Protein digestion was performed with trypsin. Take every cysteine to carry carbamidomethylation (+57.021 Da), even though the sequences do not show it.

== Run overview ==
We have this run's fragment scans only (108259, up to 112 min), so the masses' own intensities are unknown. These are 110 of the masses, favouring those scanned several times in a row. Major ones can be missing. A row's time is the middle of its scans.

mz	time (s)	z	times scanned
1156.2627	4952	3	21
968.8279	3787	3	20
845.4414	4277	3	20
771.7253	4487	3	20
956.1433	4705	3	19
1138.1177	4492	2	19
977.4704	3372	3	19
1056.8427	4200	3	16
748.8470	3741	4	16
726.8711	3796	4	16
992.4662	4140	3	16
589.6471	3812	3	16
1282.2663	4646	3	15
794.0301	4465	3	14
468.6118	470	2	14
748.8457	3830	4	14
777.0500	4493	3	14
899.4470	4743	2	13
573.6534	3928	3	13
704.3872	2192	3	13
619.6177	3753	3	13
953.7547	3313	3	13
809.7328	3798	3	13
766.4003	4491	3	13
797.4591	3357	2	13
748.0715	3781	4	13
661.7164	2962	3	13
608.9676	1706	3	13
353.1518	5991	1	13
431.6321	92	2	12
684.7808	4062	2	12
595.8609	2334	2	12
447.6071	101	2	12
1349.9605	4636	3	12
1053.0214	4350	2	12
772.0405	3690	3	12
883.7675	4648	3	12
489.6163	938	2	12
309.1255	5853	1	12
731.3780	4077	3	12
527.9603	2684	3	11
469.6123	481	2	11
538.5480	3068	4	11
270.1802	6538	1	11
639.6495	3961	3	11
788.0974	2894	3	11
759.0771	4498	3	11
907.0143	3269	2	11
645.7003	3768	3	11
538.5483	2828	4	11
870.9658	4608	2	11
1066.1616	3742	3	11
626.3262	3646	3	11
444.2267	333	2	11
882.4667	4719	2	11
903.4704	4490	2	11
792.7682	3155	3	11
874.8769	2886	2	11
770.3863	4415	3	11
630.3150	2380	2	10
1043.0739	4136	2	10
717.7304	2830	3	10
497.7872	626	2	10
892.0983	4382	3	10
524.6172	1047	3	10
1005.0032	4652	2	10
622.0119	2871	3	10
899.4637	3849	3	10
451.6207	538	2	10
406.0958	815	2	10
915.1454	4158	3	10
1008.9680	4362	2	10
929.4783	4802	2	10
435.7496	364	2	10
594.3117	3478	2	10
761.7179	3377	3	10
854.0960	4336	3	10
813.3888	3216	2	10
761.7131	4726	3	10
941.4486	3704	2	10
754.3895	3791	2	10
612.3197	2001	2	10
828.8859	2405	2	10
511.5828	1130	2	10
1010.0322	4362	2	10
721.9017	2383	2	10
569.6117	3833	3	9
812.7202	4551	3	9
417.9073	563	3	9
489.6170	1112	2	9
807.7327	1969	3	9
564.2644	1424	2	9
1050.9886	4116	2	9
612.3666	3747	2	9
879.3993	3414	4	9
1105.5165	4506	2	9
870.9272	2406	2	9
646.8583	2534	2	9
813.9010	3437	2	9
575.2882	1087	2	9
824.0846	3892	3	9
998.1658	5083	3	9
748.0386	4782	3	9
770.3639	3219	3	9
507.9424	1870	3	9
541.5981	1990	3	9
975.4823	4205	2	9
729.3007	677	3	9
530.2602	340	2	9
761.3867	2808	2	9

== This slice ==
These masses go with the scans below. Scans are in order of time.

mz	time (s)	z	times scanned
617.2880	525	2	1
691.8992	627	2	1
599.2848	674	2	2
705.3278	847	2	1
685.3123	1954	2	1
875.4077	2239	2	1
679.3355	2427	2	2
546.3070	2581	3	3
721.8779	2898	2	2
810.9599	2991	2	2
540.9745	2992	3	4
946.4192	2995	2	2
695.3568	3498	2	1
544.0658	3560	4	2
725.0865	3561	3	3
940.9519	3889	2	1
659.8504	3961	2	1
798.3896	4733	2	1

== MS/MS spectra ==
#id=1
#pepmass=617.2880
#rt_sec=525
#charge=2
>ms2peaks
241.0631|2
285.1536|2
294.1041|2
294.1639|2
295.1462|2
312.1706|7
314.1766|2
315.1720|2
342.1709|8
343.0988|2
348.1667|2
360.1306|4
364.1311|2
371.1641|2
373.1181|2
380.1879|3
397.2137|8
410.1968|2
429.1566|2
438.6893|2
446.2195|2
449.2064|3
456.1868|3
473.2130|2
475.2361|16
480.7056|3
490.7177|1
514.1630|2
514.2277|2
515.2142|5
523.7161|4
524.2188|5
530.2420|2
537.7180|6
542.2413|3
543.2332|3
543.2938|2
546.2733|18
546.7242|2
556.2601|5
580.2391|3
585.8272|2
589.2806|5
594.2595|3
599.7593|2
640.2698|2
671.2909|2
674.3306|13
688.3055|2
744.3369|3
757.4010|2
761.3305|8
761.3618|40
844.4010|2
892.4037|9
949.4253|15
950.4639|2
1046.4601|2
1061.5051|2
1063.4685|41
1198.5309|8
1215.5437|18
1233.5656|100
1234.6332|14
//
Best hit: GLNGMSQAYHR - high
Labelled peaks: b3 285.1536 | y2-H2O 294.1639 | y2-NH3 295.1462 | y2 312.1706 | b4 342.1709 | b5-NH3 456.1868 | b5 473.2130 | y3 475.2361 | y9-NH3^2+ 523.7161 | y9-NH3^2+ isotope 524.2188 | b6-H2O 542.2413 | y4 546.2733 | y5 674.3306 | b7 688.3055 | y6-NH3 744.3369 | y6 761.3618 | y7 892.4037 | y8 949.4253 | y9 1063.4685 | parent 1233.5656

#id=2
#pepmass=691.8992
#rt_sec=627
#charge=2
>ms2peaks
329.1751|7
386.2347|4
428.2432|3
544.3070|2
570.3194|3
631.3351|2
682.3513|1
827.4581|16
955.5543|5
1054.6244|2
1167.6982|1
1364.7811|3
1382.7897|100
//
Best hit: TNIVKPVSSAPAAK - high
Labelled peaks: b3 329.1751 | y4 386.2347 | b4 428.2432 | y6 544.3070 | y7 631.3351 | y9 827.4581 | y10 955.5543 | y11 1054.6244 | y12 1167.6982 | parent 1382.7897

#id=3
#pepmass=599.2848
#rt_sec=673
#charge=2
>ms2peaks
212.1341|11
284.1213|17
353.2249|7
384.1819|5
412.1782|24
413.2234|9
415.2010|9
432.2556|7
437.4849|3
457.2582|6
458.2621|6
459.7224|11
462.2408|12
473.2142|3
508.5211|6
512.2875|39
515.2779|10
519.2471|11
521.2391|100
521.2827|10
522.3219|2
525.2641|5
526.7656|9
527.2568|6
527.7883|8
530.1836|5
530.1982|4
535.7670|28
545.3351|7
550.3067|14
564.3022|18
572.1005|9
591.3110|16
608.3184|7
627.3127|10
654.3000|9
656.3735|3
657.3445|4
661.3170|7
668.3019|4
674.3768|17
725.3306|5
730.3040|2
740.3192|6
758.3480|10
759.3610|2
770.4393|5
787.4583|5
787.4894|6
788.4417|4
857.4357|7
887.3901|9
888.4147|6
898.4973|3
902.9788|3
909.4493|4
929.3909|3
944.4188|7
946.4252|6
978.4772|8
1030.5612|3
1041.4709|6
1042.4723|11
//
Best hit: GVPGEMDVHTR - high
Labelled peaks: internal-PGE 284.1213 | y3 413.2234 | y4 512.2875 | y9^2+ 521.2391 | internal-PGEMD 530.1836 | y5 627.3127 | y6 758.3480 | y7 887.3901 | y8 944.4188 | y9 1041.4709

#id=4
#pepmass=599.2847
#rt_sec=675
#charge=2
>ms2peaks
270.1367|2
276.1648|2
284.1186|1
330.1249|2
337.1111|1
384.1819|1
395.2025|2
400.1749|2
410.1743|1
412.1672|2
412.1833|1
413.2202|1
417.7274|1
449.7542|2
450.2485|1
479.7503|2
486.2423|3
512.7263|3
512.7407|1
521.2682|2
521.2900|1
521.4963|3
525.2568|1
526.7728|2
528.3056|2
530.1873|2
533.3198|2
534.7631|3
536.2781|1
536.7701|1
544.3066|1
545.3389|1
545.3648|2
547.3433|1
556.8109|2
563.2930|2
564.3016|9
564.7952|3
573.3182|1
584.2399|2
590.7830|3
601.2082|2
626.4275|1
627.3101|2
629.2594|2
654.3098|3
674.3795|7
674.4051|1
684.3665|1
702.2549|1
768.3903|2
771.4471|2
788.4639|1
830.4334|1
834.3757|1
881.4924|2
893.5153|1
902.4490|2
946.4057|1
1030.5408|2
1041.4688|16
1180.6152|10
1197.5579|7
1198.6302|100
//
The same precursor as scan 3 and at about the same time. The peaks in common include that scan's y3, y5 and y9.
Best hit: GVPGEMDVHTR - fairly high
Labelled peaks: y2 276.1648 | y3 413.2202 | y9-NH3^2+ 512.7263 | parent-NH3^2+ 590.7830 | y5 627.3101 | y9 1041.4688

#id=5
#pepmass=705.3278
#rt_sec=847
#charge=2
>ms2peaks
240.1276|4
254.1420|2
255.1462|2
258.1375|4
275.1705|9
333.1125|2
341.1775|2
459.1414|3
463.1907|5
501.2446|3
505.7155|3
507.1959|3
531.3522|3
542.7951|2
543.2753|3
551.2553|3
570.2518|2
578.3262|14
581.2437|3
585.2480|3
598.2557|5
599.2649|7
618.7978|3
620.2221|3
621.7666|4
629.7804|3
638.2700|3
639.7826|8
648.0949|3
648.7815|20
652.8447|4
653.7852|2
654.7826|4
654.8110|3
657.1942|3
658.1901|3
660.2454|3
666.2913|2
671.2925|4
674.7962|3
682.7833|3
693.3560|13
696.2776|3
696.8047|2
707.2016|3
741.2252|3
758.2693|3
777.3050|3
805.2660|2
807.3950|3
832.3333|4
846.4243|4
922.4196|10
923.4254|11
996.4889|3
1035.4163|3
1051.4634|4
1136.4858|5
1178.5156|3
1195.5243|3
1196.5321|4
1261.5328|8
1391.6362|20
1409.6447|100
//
Best hit: LTGSEDNDGFVQK - high
Labelled peaks: y2 275.1705 | b4-H2O 341.1775 | y5 578.3262 | b6-H2O 585.2480 | y11^2+ 598.2557 | y12-H2O^2+ 639.7826 | y12^2+ 648.7815 | y6 693.3560 | parent-NH3^2+ 696.8047 | y7 807.3950 | b8 832.3333 | y8 922.4196 | y8 isotope 923.4254 | y9 1051.4634 | y11-NH3 1178.5156 | y11 1195.5243 | y11 isotope 1196.5321 | parent 1409.6447

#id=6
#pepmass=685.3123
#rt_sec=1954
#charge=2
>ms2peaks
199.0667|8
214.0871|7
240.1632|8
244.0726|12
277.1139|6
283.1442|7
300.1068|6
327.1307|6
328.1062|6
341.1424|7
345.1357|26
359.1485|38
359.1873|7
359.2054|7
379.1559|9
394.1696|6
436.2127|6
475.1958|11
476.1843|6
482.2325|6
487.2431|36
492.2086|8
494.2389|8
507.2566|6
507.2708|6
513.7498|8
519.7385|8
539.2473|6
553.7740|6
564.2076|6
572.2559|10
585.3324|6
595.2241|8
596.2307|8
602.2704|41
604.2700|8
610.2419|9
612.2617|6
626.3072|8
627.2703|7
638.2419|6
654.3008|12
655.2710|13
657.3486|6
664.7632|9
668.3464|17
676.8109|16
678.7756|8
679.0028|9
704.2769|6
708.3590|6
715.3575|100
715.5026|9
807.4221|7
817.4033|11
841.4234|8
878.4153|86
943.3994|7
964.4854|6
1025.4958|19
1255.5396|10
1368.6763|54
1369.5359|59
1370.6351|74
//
Best hit: NTEFYIDKPGDA - fairly high
Labelled peaks: b2-NH3 199.0667 | b3-H2O 327.1307 | b3-NH3 328.1062 | y4-H2O 341.1424 | b3 345.1357 | y4 359.1485 | y5 487.2431 | b4 492.2086 | internal-FYID 539.2473 | y6 602.2704 | a5 627.2703 | b5-NH3 638.2419 | b5 655.2710 | parent-NH3^2+ 676.8109 | y7 715.3575 | y8 878.4153 | y9 1025.4958

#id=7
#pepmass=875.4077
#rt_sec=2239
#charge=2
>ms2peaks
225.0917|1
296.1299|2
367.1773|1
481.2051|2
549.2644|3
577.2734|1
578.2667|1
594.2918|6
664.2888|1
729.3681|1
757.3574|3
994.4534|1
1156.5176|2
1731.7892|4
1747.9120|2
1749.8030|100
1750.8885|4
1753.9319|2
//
Best hit: SHAANIYELSDEMAAK - fairly high
Labelled peaks: b2 225.0917 | b3 296.1299 | b4 367.1773 | b5 481.2051 | y5 549.2644 | b6-NH3 577.2734 | b6 594.2918 | y6 664.2888 | b7 757.3574 | y10 1156.5176 | parent 1749.8030

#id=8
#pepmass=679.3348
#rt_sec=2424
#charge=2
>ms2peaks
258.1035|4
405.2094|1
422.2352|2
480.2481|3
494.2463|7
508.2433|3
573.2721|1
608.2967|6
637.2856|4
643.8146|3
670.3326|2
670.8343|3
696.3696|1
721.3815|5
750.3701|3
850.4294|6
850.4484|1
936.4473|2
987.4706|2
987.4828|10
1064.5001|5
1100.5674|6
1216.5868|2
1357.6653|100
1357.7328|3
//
Best hit: AADLHELADQFK - high
Labelled peaks: b3 258.1035 | y3-NH3 405.2094 | y3 422.2352 | a5 480.2481 | y8^2+ 494.2463 | b5 508.2433 | y5 608.2967 | b6 637.2856 | y11^2+ 643.8146 | parent-H2O^2+ 670.3326 | parent-NH3^2+ 670.8343 | y6 721.3815 | b7 750.3701 | y7 850.4294 | b9 936.4473 | y8 987.4828 | b10 1064.5001 | y9 1100.5674 | parent 1357.6653

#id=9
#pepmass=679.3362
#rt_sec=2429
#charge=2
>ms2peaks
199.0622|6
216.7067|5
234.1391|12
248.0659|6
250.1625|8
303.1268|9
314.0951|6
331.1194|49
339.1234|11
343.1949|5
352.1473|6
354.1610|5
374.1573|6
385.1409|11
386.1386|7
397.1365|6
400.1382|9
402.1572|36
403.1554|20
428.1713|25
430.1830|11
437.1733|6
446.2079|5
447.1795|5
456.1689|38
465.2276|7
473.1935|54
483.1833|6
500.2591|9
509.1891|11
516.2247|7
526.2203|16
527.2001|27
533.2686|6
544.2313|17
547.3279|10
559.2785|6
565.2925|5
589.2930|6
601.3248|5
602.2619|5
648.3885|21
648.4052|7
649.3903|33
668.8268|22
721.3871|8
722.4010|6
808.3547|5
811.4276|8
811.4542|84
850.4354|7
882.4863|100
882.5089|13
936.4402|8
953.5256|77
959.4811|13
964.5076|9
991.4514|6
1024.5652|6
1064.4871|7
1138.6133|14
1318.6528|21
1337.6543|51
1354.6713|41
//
The same precursor as scan 8 and at about the same time. The peaks in common include that scan's b9, b10, y6 and y7.
Best hit: AADLHELADQFK - low
Labelled peaks: y6 721.3871 | y7 850.4354 | b9 936.4402 | b10 1064.4871

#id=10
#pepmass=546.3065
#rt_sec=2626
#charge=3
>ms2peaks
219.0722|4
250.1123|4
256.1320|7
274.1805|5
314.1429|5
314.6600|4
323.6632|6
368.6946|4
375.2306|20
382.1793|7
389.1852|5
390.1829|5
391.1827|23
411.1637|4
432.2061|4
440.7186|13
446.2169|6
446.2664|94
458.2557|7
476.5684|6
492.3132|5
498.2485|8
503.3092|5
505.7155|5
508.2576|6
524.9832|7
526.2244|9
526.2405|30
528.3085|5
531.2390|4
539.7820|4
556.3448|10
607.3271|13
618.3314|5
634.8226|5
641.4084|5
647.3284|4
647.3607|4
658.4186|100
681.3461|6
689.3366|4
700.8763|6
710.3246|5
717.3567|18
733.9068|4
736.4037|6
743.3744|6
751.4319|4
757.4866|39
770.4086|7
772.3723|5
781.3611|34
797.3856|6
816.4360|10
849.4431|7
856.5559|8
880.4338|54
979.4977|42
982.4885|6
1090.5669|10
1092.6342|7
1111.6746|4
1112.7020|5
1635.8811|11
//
Best hit: M(ox)AGLHPSAVVIVATVR - high
Labelled peaks: y3 375.2306 | b8-H2O^2+ 382.1793 | b4 389.1852 | b8^2+ 391.1827 | b9^2+ 440.7186 | y4 446.2664 | a5 498.2485 | b5 526.2405 | y5-NH3 528.3085 | y11^2+ 556.3448 | y6 658.4186 | b7 710.3246 | y7 757.4866 | b8 781.3611 | b9-CH4SO 816.4360 | y8 856.5559 | b9 880.4338 | b10 979.4977 | y11 1111.6746

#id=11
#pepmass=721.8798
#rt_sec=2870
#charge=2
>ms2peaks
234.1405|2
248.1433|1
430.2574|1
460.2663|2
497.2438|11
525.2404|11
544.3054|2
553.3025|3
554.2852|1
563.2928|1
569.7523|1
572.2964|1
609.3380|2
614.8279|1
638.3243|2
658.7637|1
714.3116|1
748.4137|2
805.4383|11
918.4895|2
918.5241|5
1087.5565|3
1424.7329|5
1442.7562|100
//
Best hit: (pyro)-QNLWLGGKDTISK - high
Labelled peaks: y2 234.1405 | y4-H2O 430.2574 | a4 497.2438 | b4 525.2404 | y5 563.2928 | y11^2+ 609.3380 | b5 638.3243 | y7 748.4137 | y8 805.4383 | y9 918.5241 | y10-NH3 1087.5565 | parent 1442.7562

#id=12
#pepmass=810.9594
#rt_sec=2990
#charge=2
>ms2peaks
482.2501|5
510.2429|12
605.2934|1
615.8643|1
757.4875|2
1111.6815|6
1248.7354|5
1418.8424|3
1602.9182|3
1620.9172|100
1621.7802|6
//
Against scan 10, the neutral mass is about 15.99 Da lighter. The peaks in common include scan 10's y7 and y11. Moved by the same mass: that scan's b5 to 510.2429.
Best hit: MAGLHPSAVVIVATVR - fairly high
Labelled peaks: b10^2+ 482.2501 | b5 510.2429 | y12-H2O^2+ 615.8643 | y7 757.4875 | y11 1111.6815 | y12 1248.7354 | y14 1418.8424 | parent 1620.9172

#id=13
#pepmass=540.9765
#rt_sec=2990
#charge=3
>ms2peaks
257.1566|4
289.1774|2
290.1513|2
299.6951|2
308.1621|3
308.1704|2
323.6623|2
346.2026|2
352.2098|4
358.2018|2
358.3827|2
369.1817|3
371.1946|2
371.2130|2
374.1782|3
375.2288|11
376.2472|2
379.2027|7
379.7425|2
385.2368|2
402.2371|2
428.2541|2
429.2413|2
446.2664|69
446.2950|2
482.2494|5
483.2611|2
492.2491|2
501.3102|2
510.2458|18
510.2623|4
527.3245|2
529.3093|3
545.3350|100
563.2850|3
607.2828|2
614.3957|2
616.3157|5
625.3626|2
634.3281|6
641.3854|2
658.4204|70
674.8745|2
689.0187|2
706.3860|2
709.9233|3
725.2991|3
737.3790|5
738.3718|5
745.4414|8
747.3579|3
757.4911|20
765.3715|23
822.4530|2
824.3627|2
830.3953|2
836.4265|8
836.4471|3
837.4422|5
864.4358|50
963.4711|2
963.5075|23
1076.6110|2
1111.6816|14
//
Same neutral mass as scan 12, at another charge and at about the same time. The peaks in common include scan 12's b5, b10^2+, y7 and y11.
Best hit: MAGLHPSAVVIVATVR - high
Labelled peaks: y2-NH3 257.1566 | internal-GLH 308.1704 | y3-NH3 358.2018 | b8-H2O^2+ 374.1782 | y3 375.2288 | y4-H2O 428.2541 | y4-NH3 429.2413 | y4 446.2664 | b10^2+ 482.2494 | b5 510.2458 | y5-H2O 527.3245 | y5 545.3350 | y6-NH3 641.3854 | y6 658.4204 | y14^2+ 709.9233 | y15^2+ 745.4414 | b8-H2O 747.3579 | y7 757.4911 | b8 765.3715 | b9 864.4358 | b10 963.5075 | b11 1076.6110 | y11 1111.6816

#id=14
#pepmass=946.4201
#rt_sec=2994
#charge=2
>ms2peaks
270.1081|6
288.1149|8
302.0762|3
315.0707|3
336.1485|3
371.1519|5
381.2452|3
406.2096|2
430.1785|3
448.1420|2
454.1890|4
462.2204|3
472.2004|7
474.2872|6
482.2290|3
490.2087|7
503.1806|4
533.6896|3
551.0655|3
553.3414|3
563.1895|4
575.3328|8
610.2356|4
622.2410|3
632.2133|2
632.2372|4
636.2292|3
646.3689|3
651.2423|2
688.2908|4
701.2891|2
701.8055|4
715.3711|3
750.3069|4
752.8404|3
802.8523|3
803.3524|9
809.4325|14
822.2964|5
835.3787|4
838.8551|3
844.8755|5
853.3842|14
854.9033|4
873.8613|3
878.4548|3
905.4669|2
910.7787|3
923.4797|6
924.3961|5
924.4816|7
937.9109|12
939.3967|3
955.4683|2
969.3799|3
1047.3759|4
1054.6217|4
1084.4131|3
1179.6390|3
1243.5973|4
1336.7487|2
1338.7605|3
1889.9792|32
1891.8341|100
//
Best hit: GETTTCGDFNYATDLVK - high
Labelled peaks: b3-H2O 270.1081 | b3 288.1149 | b4-H2O 371.1519 | b5-H2O 472.2004 | y4 474.2872 | b5 490.2087 | y5 575.3328 | b6-H2O 632.2372 | y6 646.3689 | y12^2+ 701.8055 | y14^2+ 802.8523 | y7 809.4325 | b8 822.2964 | y15-NH3^2+ 844.8755 | y15^2+ 853.3842 | y8-H2O 905.4669 | y8 923.4797 | parent-NH3^2+ 937.9109

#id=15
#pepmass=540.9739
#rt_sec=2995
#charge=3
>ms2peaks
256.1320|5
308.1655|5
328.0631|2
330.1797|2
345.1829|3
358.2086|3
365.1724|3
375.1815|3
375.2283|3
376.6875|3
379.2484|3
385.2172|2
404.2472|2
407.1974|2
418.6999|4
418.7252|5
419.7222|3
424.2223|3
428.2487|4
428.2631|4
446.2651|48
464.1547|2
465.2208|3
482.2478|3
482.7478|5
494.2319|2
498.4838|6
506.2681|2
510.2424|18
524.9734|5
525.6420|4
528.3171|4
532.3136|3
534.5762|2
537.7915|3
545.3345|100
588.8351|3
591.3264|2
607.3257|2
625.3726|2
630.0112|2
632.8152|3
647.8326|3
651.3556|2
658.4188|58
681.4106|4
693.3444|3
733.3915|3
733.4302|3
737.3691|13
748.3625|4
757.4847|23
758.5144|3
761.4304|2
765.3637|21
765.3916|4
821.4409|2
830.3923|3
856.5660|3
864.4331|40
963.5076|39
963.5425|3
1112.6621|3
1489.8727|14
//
Same neutral mass as scan 12, in a different charge state and at about the same time. The peaks in common include that scan's b5, b10^2+ and y7.
Best hit: MAGLHPSAVVIVATVR - high
Labelled peaks: y3-NH3 358.2086 | y3 375.2283 | y7^2+ 379.2484 | y4-H2O 428.2631 | y4 446.2651 | b10^2+ 482.2478 | b5 510.2424 | y5-NH3 528.3171 | y5 545.3345 | y6 658.4188 | y13^2+ 681.4106 | a8 737.3691 | y7 757.4847 | b8 765.3637 | y8 856.5660 | b9 864.4331 | b10 963.5076 | y15 1489.8727

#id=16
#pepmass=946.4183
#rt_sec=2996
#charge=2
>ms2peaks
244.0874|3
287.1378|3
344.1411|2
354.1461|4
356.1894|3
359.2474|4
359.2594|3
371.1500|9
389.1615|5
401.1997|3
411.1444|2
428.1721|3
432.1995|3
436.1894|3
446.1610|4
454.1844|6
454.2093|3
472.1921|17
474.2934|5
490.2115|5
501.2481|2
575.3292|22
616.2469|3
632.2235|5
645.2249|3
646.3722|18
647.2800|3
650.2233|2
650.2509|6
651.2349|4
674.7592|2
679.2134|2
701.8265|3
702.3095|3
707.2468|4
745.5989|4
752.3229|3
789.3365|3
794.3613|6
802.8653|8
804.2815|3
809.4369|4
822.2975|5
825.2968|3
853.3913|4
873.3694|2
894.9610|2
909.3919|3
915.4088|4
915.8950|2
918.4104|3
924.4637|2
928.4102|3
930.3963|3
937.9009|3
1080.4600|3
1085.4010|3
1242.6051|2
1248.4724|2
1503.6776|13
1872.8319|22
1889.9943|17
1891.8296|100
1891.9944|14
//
The same precursor as scan 14 and at about the same time. Shared peaks include scan 14's b5, b8, y4, y5, y6, y7, y14^2+ and y15^2+.
Best hit: GETTTCGDFNYATDLVK - high
Labelled peaks: y3 359.2594 | b4-H2O 371.1500 | b4 389.1615 | internal-ATDL 401.1997 | y4 474.2934 | b5 490.2115 | y5 575.3292 | b6-H2O 632.2235 | y6 646.3722 | b6 650.2509 | y12^2+ 701.8265 | y14-NH3^2+ 794.3613 | y14^2+ 802.8653 | b8-H2O 804.2815 | y7 809.4369 | b8 822.2975 | y15^2+ 853.3913 | y16-NH3^2+ 909.3919 | parent-NH3^2+ 937.9009 | y11 1242.6051 | y13 1503.6776 | parent 1891.8296

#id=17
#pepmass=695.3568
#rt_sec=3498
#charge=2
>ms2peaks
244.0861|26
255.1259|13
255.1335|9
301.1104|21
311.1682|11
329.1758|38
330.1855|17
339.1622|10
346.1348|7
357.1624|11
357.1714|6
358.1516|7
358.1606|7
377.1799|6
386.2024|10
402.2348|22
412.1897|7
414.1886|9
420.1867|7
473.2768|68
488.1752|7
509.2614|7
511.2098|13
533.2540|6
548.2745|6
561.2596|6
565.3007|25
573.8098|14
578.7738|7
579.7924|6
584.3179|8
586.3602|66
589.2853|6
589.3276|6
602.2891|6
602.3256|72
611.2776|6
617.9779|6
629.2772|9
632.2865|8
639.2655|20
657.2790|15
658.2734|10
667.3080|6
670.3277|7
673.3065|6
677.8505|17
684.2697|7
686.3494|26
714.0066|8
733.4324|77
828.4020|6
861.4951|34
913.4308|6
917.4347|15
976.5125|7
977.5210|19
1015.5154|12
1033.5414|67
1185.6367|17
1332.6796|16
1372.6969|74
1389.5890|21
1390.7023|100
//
Best hit: GEGLGN(deam)QFLANIR - fairly high; or GEGLGNQ(deam)FLANIR - very low
The fragments leave the site open.
Labelled peaks under the best match: b3 244.0861 | internal-GN(deam)Q 301.1104 | b4-H2O 339.1622 | b4 357.1714 | a5 386.2024 | y3 402.2348 | b5 414.1886 | y4 473.2768 | b6-H2O 511.2098 | y10-NH3^2+ 565.3007 | y10^2+ 573.8098 | y5 586.3602 | y11^2+ 602.3256 | b7-H2O 639.2655 | b7 657.2790 | parent-H2O^2+ 686.3494 | y6 733.4324 | y7 861.4951 | b9 917.4347 | y8 976.5125 | y9 1033.5414 | y12 1332.6796

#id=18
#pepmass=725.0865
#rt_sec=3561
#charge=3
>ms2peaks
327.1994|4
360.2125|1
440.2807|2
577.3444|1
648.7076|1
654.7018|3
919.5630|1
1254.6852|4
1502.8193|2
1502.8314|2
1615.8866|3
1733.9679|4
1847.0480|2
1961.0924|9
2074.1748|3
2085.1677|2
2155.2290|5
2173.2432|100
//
Best hit: VINIHTIKPLDEELVVAAAK - fairly high
Labelled peaks: b3 327.1994 | b4 440.2807 | b5 577.3444 | b8 919.5630 | y12 1254.6852 | b13 1502.8193 | b14 1615.8866 | y16 1733.9679 | y17 1847.0480 | y18 1961.0924 | y19 2074.1748 | parent 2173.2432

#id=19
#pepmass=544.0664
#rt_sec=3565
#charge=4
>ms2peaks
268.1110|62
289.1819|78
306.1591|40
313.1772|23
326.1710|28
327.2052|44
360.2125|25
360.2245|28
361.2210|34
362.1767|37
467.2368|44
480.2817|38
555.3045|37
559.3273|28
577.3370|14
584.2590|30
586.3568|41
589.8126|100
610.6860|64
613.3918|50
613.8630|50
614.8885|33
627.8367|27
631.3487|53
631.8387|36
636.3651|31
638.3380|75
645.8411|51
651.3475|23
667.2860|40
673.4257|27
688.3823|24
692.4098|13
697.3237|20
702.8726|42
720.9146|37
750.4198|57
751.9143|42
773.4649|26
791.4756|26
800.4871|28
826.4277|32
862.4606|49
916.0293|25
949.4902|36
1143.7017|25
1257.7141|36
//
Best hit: VINIHTIKPLDEELVVAAAK - fairly high
Labelled peaks: internal-PLD 326.1710 | b3 327.2052 | y4 360.2245 | internal-PLDEE 584.2590 | b11-H2O^2+ 613.8630 | b13^2+ 751.9143 | b7-H2O 773.4649 | b7 791.4756 | y8 800.4871

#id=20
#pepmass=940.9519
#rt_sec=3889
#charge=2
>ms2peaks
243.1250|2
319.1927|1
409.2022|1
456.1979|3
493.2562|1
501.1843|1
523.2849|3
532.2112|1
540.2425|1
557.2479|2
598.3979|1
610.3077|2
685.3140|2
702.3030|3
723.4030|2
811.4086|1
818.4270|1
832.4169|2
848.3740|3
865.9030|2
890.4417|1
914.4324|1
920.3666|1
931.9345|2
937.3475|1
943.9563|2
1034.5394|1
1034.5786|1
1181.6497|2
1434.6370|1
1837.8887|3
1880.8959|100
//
Best hit: TPEQTQYYFLSGFTAK - fairly high
Labelled peaks: y3 319.1927 | b4 456.1979 | y5 523.2849 | b5 557.2479 | y6 610.3077 | b6 685.3140 | y7 723.4030 | b7 848.3740 | y15^2+ 890.4417 | parent-H2O^2+ 931.9345 | parent 1880.8959

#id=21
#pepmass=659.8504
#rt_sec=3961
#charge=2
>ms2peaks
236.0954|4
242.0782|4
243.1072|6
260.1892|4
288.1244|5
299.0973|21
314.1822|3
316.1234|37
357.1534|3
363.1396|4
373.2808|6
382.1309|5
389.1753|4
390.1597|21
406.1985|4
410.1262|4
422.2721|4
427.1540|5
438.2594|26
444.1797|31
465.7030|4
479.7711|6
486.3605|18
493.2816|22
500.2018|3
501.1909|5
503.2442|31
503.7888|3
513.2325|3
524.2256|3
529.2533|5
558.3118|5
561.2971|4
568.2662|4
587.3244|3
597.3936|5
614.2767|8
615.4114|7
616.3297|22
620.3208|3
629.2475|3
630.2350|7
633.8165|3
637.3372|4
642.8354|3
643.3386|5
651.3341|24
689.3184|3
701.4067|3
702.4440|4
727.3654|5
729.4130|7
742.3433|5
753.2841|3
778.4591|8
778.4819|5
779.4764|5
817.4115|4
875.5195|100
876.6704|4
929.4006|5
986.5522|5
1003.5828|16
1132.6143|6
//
Best hit: WEQPYELLLK - high
Labelled peaks: b2 316.1234 | y3 373.2808 | b3-NH3 427.1540 | y7^2+ 438.2594 | b3 444.1797 | y4 486.3605 | y8-H2O^2+ 493.2816 | internal-PYEL 503.2442 | y9-NH3^2+ 558.3118 | y5-H2O 597.3936 | y5 615.4114 | internal-PYELL 616.3297 | parent-NH3^2+ 651.3341 | internal-PYELLL 729.4130 | y6 778.4819 | y7 875.5195 | b7-NH3 929.4006 | y8-NH3 986.5522 | y8 1003.5828 | y9 1132.6143

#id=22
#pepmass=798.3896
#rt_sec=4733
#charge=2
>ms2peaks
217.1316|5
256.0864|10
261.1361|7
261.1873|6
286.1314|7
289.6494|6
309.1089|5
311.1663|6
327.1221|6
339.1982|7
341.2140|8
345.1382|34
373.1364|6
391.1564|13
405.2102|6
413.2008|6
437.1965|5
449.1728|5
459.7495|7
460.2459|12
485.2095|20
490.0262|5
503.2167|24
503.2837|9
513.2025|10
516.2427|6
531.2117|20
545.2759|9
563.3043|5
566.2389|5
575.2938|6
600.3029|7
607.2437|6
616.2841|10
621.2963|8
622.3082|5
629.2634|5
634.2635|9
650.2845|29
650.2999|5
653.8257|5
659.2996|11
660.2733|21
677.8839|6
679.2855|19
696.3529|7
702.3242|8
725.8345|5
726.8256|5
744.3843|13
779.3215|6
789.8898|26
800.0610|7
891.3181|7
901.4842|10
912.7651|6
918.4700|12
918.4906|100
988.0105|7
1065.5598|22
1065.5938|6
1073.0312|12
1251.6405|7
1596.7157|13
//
Best hit: ADGTWFPFVEADIK - fairly high
Labelled peaks: b4 345.1382 | y8^2+ 459.7495 | b5-H2O 513.2025 | b5 531.2117 | y5 575.2938 | internal-PFVEAD 659.2996 | b6-H2O 660.2733 | y12-H2O^2+ 696.3529 | y8 918.4906 | y9 1065.5598 | y10 1251.6405

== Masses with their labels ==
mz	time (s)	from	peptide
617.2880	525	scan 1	GLNGMSQAYHR
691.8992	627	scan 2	TNIVKPVSSAPAAK
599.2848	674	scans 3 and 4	GVPGEMDVHTR
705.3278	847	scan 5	LTGSEDNDGFVQK
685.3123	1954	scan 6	NTEFYIDKPGDA
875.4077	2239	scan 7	SHAANIYELSDEMAAK
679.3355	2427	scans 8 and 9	AADLHELADQFK
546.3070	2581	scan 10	M(ox)AGLHPSAVVIVATVR
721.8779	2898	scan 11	(pyro)-QNLWLGGKDTISK
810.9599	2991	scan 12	MAGLHPSAVVIVATVR
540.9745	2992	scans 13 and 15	MAGLHPSAVVIVATVR
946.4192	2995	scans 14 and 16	GETTTCGDFNYATDLVK
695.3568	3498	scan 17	GEGLGN(deam)QFLANIR (site uncertain)
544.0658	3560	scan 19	VINIHTIKPLDEELVVAAAK
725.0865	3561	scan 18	VINIHTIKPLDEELVVAAAK
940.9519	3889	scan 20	TPEQTQYYFLSGFTAK
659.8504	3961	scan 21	WEQPYELLLK
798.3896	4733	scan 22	ADGTWFPFVEADIK